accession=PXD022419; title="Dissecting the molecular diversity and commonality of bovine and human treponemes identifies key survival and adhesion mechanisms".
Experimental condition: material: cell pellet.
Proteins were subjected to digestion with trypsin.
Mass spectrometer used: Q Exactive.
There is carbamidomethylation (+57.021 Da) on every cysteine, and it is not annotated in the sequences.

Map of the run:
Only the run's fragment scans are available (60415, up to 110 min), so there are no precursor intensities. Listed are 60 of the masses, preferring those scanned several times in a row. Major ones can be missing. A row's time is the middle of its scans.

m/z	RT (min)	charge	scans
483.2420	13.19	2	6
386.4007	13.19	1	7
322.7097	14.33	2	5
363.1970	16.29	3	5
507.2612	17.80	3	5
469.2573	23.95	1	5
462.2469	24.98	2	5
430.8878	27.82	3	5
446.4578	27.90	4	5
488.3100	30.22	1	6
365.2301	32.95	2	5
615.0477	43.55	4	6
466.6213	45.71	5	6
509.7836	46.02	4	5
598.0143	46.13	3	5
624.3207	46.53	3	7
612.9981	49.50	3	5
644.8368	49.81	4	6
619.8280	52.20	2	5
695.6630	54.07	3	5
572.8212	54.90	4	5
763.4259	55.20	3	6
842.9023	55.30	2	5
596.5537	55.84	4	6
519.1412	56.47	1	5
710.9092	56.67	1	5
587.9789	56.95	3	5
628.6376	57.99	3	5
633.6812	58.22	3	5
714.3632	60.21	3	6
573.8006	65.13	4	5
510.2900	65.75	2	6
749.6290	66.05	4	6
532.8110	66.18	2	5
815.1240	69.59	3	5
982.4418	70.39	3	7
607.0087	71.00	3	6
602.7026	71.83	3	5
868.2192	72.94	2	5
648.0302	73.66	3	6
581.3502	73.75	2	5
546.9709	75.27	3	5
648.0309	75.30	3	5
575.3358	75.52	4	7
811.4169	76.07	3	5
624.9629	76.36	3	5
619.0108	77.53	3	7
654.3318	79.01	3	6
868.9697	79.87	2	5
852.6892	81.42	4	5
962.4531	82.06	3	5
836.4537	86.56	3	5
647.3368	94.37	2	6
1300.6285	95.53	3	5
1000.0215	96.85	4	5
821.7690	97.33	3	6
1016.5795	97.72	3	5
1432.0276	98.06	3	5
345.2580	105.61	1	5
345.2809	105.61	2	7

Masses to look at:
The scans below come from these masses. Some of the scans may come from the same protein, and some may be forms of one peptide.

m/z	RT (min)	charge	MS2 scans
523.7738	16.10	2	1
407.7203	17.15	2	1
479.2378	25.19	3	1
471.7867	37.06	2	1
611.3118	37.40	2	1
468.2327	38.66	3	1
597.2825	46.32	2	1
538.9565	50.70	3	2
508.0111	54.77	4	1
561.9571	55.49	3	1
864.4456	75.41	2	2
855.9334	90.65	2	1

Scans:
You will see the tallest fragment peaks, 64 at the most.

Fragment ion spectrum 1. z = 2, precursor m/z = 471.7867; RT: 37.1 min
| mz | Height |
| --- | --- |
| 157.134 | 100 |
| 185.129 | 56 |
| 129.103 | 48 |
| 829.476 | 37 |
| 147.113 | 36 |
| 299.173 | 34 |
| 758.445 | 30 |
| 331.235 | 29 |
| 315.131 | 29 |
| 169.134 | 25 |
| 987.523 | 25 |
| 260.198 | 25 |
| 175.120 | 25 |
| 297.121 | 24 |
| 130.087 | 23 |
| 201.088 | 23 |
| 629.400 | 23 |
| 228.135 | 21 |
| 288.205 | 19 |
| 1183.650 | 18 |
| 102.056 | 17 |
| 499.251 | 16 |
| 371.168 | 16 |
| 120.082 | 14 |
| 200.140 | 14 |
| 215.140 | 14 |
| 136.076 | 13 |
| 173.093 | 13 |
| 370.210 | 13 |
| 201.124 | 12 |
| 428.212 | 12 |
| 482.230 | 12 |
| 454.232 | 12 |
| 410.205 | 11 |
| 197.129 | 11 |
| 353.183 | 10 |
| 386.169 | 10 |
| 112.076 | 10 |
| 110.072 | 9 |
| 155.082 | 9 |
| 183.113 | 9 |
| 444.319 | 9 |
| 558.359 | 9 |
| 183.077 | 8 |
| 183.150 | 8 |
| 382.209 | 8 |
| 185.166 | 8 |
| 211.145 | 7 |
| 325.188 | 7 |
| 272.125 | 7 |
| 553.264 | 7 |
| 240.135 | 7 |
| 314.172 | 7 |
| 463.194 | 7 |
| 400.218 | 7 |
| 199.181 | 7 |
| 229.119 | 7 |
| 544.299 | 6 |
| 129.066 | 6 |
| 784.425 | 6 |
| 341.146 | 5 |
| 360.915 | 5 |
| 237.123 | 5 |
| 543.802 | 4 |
Suggested sequence: LAEANLALK
Conf.: 0.99
Protein: Tetratricopeptide repeat protein (FUT82_00245, A0AAF1DBA5, Treponema phagedenis)
Fragment ions:
| m/z | ion |
|---|---|
| 102.056 | Imm-E |
| 129.103 | y1-H2O |
| 130.087 | y1-NH3 |
| 147.113 | y1 |
| 157.134 | a2 |
| 185.129 | b2 |
| 260.198 | y2 |
| 272.125 | internal AEA |
| 297.121 | internal EAN-H2O |
| 299.173 | internal ANL |
| 314.172 | b3 |
| 315.131 | internal EAN |
| 331.235 | y3 |
| 370.210 | internal ANLA |
| 386.169 | internal AEAN |
| 428.212 | internal EANL |
| 444.319 | y4 |
| 482.230 | b5-NH3 |
| 499.251 | b5 |
| 558.359 | y5 |
| 629.400 | y6 |
| 758.445 | y7 |
| 829.476 | y8 |

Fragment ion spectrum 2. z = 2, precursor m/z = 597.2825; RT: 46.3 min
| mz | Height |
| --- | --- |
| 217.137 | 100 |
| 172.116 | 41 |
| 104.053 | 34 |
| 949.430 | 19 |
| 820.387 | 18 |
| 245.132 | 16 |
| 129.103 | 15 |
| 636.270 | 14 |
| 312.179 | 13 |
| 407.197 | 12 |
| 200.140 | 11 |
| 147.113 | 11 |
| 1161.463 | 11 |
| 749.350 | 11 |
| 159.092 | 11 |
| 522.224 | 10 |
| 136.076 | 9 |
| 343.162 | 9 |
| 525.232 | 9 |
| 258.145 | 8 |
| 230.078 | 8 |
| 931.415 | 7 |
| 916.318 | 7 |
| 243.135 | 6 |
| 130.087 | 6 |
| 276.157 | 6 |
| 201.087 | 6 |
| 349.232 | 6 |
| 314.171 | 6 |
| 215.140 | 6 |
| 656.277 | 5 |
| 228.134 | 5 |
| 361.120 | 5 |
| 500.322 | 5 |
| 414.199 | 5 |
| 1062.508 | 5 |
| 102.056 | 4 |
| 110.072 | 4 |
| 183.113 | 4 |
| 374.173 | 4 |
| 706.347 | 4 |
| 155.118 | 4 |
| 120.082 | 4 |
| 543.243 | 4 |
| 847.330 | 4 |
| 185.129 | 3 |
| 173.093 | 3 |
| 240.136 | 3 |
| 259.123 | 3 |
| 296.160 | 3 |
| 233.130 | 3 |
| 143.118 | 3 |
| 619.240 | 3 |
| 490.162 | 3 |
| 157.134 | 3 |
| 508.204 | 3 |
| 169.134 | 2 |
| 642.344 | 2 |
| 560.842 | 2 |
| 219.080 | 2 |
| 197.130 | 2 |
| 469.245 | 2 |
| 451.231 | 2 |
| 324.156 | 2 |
Suggested sequence: MLEALNDMEK
Conf.: 0.99
Protein: Tetratricopeptide repeat protein (FUT82_00245, A0AAF1DBA5, Treponema phagedenis)
Fragment ions:
| m/z | ion |
|---|---|
| 102.056 | Imm-E |
| 104.053 | Imm-M |
| 129.103 | y1-H2O |
| 130.087 | y1-NH3 |
| 147.113 | y1 |
| 157.134 | internal AL-CO |
| 173.093 | internal EA-CO |
| 185.129 | internal AL |
| 200.140 | internal LN-CO |
| 201.087 | internal EA |
| 215.140 | internal LE-CO |
| 217.137 | a2 |
| 228.134 | internal LN |
| 230.078 | internal ND |
| 243.135 | internal LE |
| 245.132 | b2 |
| 258.145 | y2-H2O |
| 276.157 | y2 |
| 296.160 | internal LEA-H2O |
| 314.171 | internal LEA |
| 343.162 | internal LND |
| 361.120 | internal NDM |
| 374.173 | b3 |
| 407.197 | y3 |
| 414.199 | internal ALND |
| 490.162 | internal NDME |
| 522.224 | y4 |
| 619.240 | y5-NH3 |
| 636.270 | y5 |
| 749.350 | y6 |
| 820.387 | y7 |
| 931.415 | y8-H2O |
| 949.430 | y8 |
| 1062.508 | y9 |

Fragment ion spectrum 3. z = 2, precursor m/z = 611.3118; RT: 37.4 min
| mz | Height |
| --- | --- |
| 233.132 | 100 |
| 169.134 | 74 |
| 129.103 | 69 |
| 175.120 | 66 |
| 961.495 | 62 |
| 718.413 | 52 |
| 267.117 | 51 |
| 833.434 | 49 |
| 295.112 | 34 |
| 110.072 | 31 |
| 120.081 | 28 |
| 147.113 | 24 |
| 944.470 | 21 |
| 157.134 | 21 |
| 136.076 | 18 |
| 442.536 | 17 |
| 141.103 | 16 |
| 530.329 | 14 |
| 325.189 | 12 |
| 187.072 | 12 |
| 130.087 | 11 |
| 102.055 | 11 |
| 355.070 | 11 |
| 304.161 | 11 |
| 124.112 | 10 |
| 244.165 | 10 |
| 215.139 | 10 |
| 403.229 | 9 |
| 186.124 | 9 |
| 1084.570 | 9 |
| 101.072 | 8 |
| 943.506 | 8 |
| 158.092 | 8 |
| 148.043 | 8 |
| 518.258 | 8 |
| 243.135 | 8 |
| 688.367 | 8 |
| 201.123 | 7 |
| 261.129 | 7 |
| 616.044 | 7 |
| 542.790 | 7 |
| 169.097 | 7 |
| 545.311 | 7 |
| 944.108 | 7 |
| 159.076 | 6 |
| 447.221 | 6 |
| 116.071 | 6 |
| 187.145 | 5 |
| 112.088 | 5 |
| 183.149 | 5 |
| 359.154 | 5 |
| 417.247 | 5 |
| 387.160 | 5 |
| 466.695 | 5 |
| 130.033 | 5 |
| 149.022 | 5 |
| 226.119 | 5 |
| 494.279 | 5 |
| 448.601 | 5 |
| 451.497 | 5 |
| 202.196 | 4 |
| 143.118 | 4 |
Suggested sequence: M[Oxidation]IQDSTILER
Conf.: 0.99
Protein: Ribonucleoside-diphosphate reductase subunit beta (nrdB, A0A0B7GXB1, Treponema phagedenis)
Fragment ions:
| m/z | ion |
|---|---|
| 101.072 | Imm-Q |
| 102.055 | Imm-E |
| 112.088 | Imm-R-NH3 |
| 158.092 | y1-NH3 |
| 175.120 | y1 |
| 233.132 | a2 |
| 261.129 | b2 |
| 304.161 | y2 |
| 325.189 | b3-CH4SO |
| 417.247 | y3 |
| 530.329 | y4 |
| 718.413 | y6 |
| 833.434 | y7 |
| 944.470 | y8-NH3 |
| 961.495 | y8 |

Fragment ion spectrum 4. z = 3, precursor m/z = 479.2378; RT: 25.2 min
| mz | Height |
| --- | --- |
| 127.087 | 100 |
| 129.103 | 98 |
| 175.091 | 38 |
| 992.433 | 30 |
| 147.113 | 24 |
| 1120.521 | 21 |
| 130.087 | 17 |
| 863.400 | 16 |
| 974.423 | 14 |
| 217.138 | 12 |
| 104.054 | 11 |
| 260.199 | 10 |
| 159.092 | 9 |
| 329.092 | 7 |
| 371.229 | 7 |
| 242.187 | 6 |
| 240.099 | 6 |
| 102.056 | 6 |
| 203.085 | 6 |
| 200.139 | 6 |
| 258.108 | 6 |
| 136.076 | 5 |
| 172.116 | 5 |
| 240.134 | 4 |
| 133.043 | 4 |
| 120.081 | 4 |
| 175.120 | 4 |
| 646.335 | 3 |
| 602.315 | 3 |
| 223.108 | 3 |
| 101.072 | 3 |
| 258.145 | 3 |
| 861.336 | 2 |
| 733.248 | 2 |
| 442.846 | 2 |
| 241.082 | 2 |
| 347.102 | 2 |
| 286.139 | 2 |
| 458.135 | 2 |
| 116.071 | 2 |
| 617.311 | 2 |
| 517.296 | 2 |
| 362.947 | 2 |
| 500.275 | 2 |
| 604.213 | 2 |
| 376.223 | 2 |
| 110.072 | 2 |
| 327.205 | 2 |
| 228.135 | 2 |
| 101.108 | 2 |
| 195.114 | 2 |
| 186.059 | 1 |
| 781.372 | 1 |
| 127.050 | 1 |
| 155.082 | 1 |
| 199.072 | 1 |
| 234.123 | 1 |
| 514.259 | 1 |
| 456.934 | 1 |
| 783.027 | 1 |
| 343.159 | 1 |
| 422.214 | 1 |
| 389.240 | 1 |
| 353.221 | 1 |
Suggested sequence: AMIKEGCEQEIK
Conf.: 0.99
Protein: Ribonucleoside-diphosphate reductase subunit beta (nrdB, A0A0B7GXB1, Treponema phagedenis)
Fragment ions:
| m/z | ion |
|---|---|
| 101.072 | Imm-Q |
| 101.108 | Imm-K |
| 102.056 | Imm-E |
| 104.054 | Imm-M |
| 129.103 | y1-H2O |
| 130.087 | y1-NH3 |
| 133.043 | Imm-C(cam) |
| 147.113 | y1 |
| 175.091 | a2 |
| 203.085 | b2 |
| 242.187 | y2-H2O |
| 260.199 | y2 |
| 329.092 | internal EGC-H2O |
| 347.102 | internal EGC |
| 371.229 | y3-H2O |
| 389.240 | y3 |
| 500.275 | y4-NH3 |
| 517.296 | y4 |
| 617.311 | y10++ |
| 646.335 | y5 |
| 863.400 | y7 |
| 974.423 | y8-H2O |
| 992.433 | y8 |
| 1120.521 | y9 |

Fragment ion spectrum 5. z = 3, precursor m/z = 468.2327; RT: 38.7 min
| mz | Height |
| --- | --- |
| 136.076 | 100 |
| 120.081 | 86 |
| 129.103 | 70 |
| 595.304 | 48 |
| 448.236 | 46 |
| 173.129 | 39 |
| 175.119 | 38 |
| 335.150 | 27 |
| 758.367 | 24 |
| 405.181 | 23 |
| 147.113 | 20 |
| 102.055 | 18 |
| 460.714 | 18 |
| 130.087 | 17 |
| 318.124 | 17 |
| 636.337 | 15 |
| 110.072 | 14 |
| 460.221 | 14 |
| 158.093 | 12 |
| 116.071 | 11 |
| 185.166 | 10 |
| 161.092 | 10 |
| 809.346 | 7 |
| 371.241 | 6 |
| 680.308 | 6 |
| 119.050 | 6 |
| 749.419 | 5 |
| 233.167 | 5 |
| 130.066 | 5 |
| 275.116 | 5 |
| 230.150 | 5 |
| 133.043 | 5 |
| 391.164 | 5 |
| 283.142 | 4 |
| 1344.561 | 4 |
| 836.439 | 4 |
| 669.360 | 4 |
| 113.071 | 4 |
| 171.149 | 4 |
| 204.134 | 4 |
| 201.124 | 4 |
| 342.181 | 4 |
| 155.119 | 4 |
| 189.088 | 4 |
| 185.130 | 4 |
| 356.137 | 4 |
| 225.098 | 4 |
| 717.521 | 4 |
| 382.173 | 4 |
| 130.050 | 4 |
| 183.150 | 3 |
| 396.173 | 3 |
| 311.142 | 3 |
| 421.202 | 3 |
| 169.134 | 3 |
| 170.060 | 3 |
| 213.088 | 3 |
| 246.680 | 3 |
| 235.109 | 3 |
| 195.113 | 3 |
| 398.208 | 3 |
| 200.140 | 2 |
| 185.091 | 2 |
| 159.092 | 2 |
Suggested sequence: TKNATEYFLCR
Conf.: 0.99
Protein: Tetratricopeptide repeat protein (FUT82_00245, A0AAF1DBA5, Treponema phagedenis)
Fragment ions:
| m/z | ion |
|---|---|
| 102.055 | Imm-E |
| 120.081 | Imm-F |
| 133.043 | Imm-C(cam) |
| 136.076 | Imm-Y |
| 158.093 | y1-NH3 |
| 175.119 | y1 |
| 230.150 | b2 |
| 283.142 | internal YF-CO |
| 311.142 | internal YF |
| 318.124 | y2-NH3 |
| 335.150 | y2 |
| 398.208 | b4-NH3 |
| 448.236 | y3 |
| 595.304 | y4 |
| 758.367 | y5 |

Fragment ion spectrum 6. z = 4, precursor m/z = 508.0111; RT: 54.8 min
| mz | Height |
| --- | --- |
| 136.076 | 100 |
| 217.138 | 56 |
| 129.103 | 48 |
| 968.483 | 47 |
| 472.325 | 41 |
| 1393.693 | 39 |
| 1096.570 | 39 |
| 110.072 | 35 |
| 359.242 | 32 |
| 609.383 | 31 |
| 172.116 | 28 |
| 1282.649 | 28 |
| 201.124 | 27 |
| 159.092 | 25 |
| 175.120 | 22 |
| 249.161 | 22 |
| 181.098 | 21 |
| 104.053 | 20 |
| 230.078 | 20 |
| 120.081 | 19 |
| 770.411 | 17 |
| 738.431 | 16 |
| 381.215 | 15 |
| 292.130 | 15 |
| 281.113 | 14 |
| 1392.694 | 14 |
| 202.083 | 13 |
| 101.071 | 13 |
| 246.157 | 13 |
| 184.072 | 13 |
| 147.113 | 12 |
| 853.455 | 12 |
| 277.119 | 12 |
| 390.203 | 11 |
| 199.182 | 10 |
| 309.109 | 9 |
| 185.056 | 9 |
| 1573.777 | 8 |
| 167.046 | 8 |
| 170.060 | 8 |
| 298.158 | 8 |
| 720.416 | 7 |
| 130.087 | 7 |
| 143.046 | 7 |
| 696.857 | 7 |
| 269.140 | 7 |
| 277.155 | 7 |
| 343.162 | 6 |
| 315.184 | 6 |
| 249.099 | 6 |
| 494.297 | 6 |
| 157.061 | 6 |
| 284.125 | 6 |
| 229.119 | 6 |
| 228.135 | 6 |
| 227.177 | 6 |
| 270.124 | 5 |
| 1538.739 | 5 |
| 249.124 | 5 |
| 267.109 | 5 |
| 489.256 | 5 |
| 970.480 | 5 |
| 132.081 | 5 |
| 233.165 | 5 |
Suggested sequence: NDILYQWKDDEHLLAR
Conf.: 0.99
Protein: Ribonucleoside-diphosphate reductase subunit beta (nrdB, A0A0B7GXB1, Treponema phagedenis)
Fragment ions:
| m/z | ion |
|---|---|
| 101.071 | Imm-Q |
| 110.072 | Imm-H |
| 136.076 | Imm-Y |
| 159.092 | Imm-W |
| 175.120 | y1 |
| 199.182 | internal IL-CO |
| 201.124 | internal DI-CO |
| 202.083 | a2 |
| 227.177 | internal IL |
| 229.119 | internal DI |
| 230.078 | b2 |
| 246.157 | y2 |
| 249.099 | internal EH-H2O |
| 249.161 | internal LY-CO |
| 267.109 | internal EH |
| 277.155 | internal LY |
| 292.130 | internal YQ |
| 315.184 | internal WK |
| 343.162 | b3 |
| 359.242 | y3 |
| 472.325 | y4 |
| 609.383 | y5 |
| 696.857 | y11-H2O++ |
| 720.416 | y6-H2O |
| 738.431 | y6 |
| 853.455 | y7 |
| 968.483 | y8 |
| 1096.570 | y9 |
| 1282.649 | y10 |
| 1392.694 | y11-H2O |
| 1393.693 | y11-NH3 |
| 1573.777 | y12 |

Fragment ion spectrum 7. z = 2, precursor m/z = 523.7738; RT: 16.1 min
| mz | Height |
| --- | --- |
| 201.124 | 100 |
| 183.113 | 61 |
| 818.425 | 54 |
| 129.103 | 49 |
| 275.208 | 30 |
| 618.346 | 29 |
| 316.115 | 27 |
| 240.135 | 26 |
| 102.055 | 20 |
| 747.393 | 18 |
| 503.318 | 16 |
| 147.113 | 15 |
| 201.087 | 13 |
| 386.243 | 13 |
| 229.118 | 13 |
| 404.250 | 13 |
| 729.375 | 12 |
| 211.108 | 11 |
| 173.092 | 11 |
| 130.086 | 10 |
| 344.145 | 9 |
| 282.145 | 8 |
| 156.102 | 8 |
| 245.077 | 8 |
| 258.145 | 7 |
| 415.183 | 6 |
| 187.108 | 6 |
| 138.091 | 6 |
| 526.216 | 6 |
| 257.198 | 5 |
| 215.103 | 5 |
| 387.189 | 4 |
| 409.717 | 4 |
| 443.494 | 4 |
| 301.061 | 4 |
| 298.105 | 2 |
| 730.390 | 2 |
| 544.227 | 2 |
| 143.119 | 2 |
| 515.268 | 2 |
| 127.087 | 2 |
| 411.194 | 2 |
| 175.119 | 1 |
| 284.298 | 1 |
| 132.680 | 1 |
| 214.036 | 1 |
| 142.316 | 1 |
Suggested sequence: EVAEDVEKK
Conf.: 0.99
Protein: Tetratricopeptide repeat protein (FUT82_00245, A0AAF1DBA5, Treponema phagedenis)
Fragment ions:
| m/z | ion |
|---|---|
| 102.055 | a1 |
| 129.103 | y1-H2O |
| 130.086 | y1-NH3 |
| 147.113 | y1 |
| 173.092 | internal AE-CO |
| 187.108 | internal DV-CO |
| 201.087 | internal AE |
| 201.124 | a2 |
| 211.108 | b2-H2O |
| 215.103 | internal DV |
| 229.118 | b2 |
| 240.135 | internal EK-H2O |
| 245.077 | internal ED |
| 257.198 | y2-H2O |
| 258.145 | internal EK |
| 275.208 | y2 |
| 282.145 | b3-H2O |
| 298.105 | internal AED-H2O |
| 316.115 | internal AED |
| 344.145 | internal EDV |
| 386.243 | y3-H2O |
| 404.250 | y3 |
| 409.717 | y7++ |
| 415.183 | internal VAED |
| 503.318 | y4 |
| 526.216 | b5-H2O |
| 544.227 | b5 |
| 618.346 | y5 |
| 729.375 | y6-H2O |
| 747.393 | y6 |
| 818.425 | y7 |

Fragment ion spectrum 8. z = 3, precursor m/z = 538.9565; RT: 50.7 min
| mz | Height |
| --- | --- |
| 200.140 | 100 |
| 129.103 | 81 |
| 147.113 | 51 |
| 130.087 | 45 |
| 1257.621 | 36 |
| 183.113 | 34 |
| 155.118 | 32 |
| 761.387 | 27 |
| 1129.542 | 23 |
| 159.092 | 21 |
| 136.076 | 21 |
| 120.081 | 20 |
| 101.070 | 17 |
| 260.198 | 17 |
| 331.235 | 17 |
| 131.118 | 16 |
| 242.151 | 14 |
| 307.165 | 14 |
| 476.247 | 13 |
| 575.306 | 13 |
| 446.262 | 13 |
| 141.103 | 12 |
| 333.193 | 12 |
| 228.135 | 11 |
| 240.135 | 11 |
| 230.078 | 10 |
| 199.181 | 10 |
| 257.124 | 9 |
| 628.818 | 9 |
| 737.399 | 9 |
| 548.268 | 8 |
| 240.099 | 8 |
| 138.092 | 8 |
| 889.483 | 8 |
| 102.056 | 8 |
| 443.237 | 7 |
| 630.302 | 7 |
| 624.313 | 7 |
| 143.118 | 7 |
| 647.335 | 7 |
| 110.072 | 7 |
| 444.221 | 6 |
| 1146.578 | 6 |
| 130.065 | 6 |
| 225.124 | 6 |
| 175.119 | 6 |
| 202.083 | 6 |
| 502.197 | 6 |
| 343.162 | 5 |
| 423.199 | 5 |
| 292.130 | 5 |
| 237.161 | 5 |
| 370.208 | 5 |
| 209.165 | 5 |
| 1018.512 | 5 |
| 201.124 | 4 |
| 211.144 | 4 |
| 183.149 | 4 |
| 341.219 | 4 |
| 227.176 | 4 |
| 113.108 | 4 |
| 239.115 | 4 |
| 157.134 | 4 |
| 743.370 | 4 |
Suggested sequence: NLLQQEKWEDALK
Conf.: 0.99
Protein: Tetratricopeptide repeat protein (FUT82_00245, A0AAF1DBA5, Treponema phagedenis)
Fragment ions:
| m/z | ion |
|---|---|
| 101.070 | Imm-Q |
| 102.056 | Imm-E |
| 129.103 | y1-H2O |
| 130.087 | y1-NH3 |
| 147.113 | y1 |
| 159.092 | Imm-W |
| 199.181 | internal LL-CO |
| 200.140 | a2 |
| 227.176 | internal LL |
| 228.135 | b2 |
| 242.151 | internal LQ |
| 257.124 | internal QQ |
| 260.198 | y2 |
| 331.235 | y3 |
| 341.219 | b3 |
| 370.208 | internal LQQ |
| 446.262 | y4 |
| 502.197 | internal WEDA |
| 575.306 | y5 |
| 628.818 | y10-H2O++ |
| 743.370 | y6-H2O |
| 761.387 | y6 |
| 889.483 | y7 |
| 1146.578 | y9 |
| 1257.621 | y10-NH3 |

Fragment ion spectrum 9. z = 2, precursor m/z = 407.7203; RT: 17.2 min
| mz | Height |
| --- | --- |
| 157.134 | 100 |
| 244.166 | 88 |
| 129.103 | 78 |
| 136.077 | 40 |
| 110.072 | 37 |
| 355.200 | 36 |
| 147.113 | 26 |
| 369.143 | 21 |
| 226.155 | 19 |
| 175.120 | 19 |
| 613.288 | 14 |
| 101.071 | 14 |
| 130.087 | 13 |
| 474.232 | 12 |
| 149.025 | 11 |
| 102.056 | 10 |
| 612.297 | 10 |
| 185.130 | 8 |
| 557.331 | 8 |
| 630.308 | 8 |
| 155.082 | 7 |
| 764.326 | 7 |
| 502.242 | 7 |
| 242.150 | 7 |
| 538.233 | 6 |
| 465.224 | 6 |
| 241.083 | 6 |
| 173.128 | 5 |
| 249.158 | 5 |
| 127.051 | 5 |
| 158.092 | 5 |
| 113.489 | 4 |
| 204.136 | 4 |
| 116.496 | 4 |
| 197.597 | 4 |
Suggested sequence: ALQEEPK
Conf.: 0.75
Protein: Tetratricopeptide repeat protein (FUT82_00245, A0AAF1DBA5, Treponema phagedenis), if the peptide is right
Fragment ions:
| m/z | ion |
|---|---|
| 101.071 | Imm-Q |
| 102.056 | Imm-E |
| 129.103 | y1-H2O |
| 130.087 | y1-NH3 |
| 147.113 | y1 |
| 157.134 | a2 |
| 185.130 | b2 |
| 226.155 | y2-H2O |
| 242.150 | internal LQ |
| 244.166 | y2 |
| 355.200 | y3-H2O |
| 502.242 | y4 |
| 612.297 | y5-H2O |
| 613.288 | y5-NH3 |
| 630.308 | y5 |

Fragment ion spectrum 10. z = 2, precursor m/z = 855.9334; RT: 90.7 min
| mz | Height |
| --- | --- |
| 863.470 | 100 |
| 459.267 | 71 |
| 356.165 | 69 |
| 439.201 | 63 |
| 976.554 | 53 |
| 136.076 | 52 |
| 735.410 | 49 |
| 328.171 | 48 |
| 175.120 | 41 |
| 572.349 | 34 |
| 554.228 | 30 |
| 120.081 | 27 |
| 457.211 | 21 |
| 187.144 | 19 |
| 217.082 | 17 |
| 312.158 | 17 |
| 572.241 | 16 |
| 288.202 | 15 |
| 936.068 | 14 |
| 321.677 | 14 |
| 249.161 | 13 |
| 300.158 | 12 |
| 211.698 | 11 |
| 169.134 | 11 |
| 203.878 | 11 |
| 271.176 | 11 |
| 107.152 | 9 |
Suggested sequence: [Gln->pyro-Glu]-QMITDYIQYLGNLR
Conf.: 0.99
Protein: Ribonucleoside-diphosphate reductase subunit beta (nrdB, A0A0B7GXB1, Treponema phagedenis)
Fragment ions:
| m/z | ion |
|---|---|
| 136.076 | Imm-Y |
| 175.120 | y1 |
| 217.082 | internal TD |
| 271.176 | y2-NH3 |
| 288.202 | y2 |
| 328.171 | a3 |
| 356.165 | b3 |
| 439.201 | b4-H2O |
| 457.211 | b4 |
| 459.267 | y4 |
| 554.228 | b5-H2O |
| 572.241 | b5 |
| 572.349 | y5 |
| 735.410 | y6 |
| 863.470 | y7 |
| 976.554 | y8 |

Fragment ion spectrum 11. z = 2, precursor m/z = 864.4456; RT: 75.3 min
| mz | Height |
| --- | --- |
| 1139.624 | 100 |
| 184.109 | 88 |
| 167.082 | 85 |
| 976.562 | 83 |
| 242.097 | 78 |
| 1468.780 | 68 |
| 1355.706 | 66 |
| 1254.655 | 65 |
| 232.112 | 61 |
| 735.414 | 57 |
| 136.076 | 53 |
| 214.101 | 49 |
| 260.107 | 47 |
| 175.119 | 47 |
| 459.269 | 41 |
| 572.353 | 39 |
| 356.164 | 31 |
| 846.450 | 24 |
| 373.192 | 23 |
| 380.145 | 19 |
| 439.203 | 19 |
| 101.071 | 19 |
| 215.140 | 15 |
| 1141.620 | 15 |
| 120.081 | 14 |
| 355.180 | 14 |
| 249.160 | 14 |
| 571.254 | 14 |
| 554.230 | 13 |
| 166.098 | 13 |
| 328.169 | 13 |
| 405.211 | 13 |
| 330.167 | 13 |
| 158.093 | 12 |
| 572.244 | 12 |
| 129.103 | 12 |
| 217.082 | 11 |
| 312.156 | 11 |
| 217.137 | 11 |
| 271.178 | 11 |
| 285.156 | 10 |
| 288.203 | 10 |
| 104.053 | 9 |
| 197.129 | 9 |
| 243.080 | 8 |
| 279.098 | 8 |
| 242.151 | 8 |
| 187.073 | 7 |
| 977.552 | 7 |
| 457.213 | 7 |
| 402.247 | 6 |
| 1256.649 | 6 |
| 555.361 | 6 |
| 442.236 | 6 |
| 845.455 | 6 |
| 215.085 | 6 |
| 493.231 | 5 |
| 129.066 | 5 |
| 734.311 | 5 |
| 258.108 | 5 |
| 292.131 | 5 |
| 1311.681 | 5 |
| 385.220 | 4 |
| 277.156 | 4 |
Against scan 10, this peptide measures about 17.02 Da heavier. The peaks in common include scan 10's y1, y2, y4, y5, y6 and y8. Shifted by that mass: that scan's b3 to 373.192.
Suggested sequence: QMITDYIQYLGNLR
Conf.: 0.99
Protein: Ribonucleoside-diphosphate reductase subunit beta (nrdB, A0A0B7GXB1, Treponema phagedenis)
Fragment ions:
| m/z | ion |
|---|---|
| 101.071 | a1 |
| 104.053 | Imm-M |
| 136.076 | Imm-Y |
| 158.093 | y1-NH3 |
| 175.119 | y1 |
| 197.129 | internal IT-H2O |
| 215.140 | internal IT |
| 217.082 | internal TD |
| 232.112 | a2 |
| 242.097 | b2-H2O |
| 242.151 | internal IQ |
| 243.080 | b2-NH3 |
| 249.160 | internal YI-CO |
| 260.107 | b2 |
| 271.178 | y2-NH3 |
| 277.156 | internal YI |
| 279.098 | internal DY |
| 285.156 | internal LGN |
| 288.203 | y2 |
| 292.131 | internal QY |
| 312.156 | internal ITD-H2O |
| 330.167 | internal ITD |
| 355.180 | b3-H2O |
| 356.164 | b3-NH3 |
| 373.192 | b3 |
| 380.145 | internal TDY |
| 385.220 | y3-NH3 |
| 402.247 | y3 |
| 405.211 | internal YIQ |
| 457.213 | b4-NH3 |
| 459.269 | y4 |
| 493.231 | internal ITDY |
| 571.254 | b5-H2O |
| 572.244 | b5-NH3 |
| 572.353 | y5 |
| 735.414 | y6 |
| 846.450 | y7-NH3 |
| 976.562 | y8 |
| 1139.624 | y9 |
| 1254.655 | y10 |
| 1355.706 | y11 |
| 1468.780 | y12 |

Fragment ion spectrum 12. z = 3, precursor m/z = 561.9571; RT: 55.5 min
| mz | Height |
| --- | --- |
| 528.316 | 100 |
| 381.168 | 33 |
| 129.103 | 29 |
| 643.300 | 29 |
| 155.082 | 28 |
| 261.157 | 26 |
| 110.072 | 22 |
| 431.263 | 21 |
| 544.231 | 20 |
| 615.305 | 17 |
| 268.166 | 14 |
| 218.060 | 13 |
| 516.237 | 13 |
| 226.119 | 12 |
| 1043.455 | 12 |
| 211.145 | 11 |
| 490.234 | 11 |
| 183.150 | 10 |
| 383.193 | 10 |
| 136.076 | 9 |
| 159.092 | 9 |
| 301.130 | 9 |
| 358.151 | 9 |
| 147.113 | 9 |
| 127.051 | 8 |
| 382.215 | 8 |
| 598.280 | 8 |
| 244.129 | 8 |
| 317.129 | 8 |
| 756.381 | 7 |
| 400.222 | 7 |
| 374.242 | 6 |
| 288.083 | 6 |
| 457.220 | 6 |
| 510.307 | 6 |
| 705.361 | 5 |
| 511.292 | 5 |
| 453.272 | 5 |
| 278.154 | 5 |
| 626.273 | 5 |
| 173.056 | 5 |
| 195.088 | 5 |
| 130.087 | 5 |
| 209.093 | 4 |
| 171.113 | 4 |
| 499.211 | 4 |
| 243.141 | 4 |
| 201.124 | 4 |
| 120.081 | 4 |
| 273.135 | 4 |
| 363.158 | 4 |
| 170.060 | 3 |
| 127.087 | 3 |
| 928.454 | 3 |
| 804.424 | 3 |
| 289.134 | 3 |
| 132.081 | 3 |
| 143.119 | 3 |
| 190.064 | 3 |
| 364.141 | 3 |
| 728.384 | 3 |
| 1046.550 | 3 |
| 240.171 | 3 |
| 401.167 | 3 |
Suggested sequence: WGHYVIGDDIPGLNK
Conf.: 0.99
Protein: Ribonucleoside-diphosphate reductase subunit beta (nrdB, A0A0B7GXB1, Treponema phagedenis)
Fragment ions:
| m/z | ion |
|---|---|
| 110.072 | Imm-H |
| 127.087 | internal PG-CO |
| 129.103 | y1-H2O |
| 130.087 | y1-NH3 |
| 136.076 | Imm-Y |
| 143.119 | internal IG-CO |
| 147.113 | y1 |
| 155.082 | internal PG |
| 159.092 | Imm-W |
| 171.113 | internal IG |
| 173.056 | internal GD |
| 183.150 | internal IP-CO |
| 195.088 | internal GH |
| 211.145 | internal IP |
| 244.129 | y2-NH3 |
| 261.157 | y2 |
| 268.166 | internal IPG |
| 273.135 | internal HY-CO |
| 288.083 | internal GDD |
| 301.130 | internal HY |
| 358.151 | internal GHY |
| 363.158 | b3-H2O |
| 374.242 | y3 |
| 381.168 | b3 |
| 383.193 | internal DIPG |
| 401.167 | internal IGDD |
| 431.263 | y4 |
| 457.220 | internal GHYV |
| 511.292 | y5-NH3 |
| 516.237 | a4 |
| 528.316 | y5 |
| 544.231 | b4 |
| 615.305 | a5 |
| 643.300 | b5 |
| 756.381 | b6 |
| 1043.455 | b9 |

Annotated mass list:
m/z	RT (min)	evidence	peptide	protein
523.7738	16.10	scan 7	EVAEDVEKK	Tetratricopeptide repeat protein (A0AAF1DBA5)
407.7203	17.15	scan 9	ALQEEPK (uncertain)	Tetratricopeptide repeat protein (A0AAF1DBA5), if the peptide is right
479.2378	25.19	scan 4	AMIKEGCEQEIK	nrdB
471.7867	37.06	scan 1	LAEANLALK	Tetratricopeptide repeat protein (A0AAF1DBA5)
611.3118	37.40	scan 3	M[Oxidation]IQDSTILER	nrdB
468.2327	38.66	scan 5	TKNATEYFLCR	Tetratricopeptide repeat protein (A0AAF1DBA5)
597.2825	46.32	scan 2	MLEALNDMEK	Tetratricopeptide repeat protein (A0AAF1DBA5)
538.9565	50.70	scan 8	NLLQQEKWEDALK	Tetratricopeptide repeat protein (A0AAF1DBA5)
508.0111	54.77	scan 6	NDILYQWKDDEHLLAR	nrdB
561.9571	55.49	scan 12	WGHYVIGDDIPGLNK	nrdB
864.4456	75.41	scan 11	QMITDYIQYLGNLR	nrdB
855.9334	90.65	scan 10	[Gln->pyro-Glu]-QMITDYIQYLGNLR	nrdB

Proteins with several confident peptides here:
- Scans 1, 2, 5, 7 and 8: 5 peptides of Tetratricopeptide repeat protein (FUT82_00245, A0AAF1DBA5, Treponema phagedenis). These scans cover residues 41-49, 64-76, 241-250, 394-404 and 468-476 of its 478 residues. Scan 9 may belong here too.
- Scans 3, 4, 6, 10, 11 and 12: 5 peptides of Ribonucleoside-diphosphate reductase subunit beta (nrdB, A0A0B7GXB1, Treponema phagedenis). These scans cover residues 1-10, 145-160 and 257-297 of its 351 residues.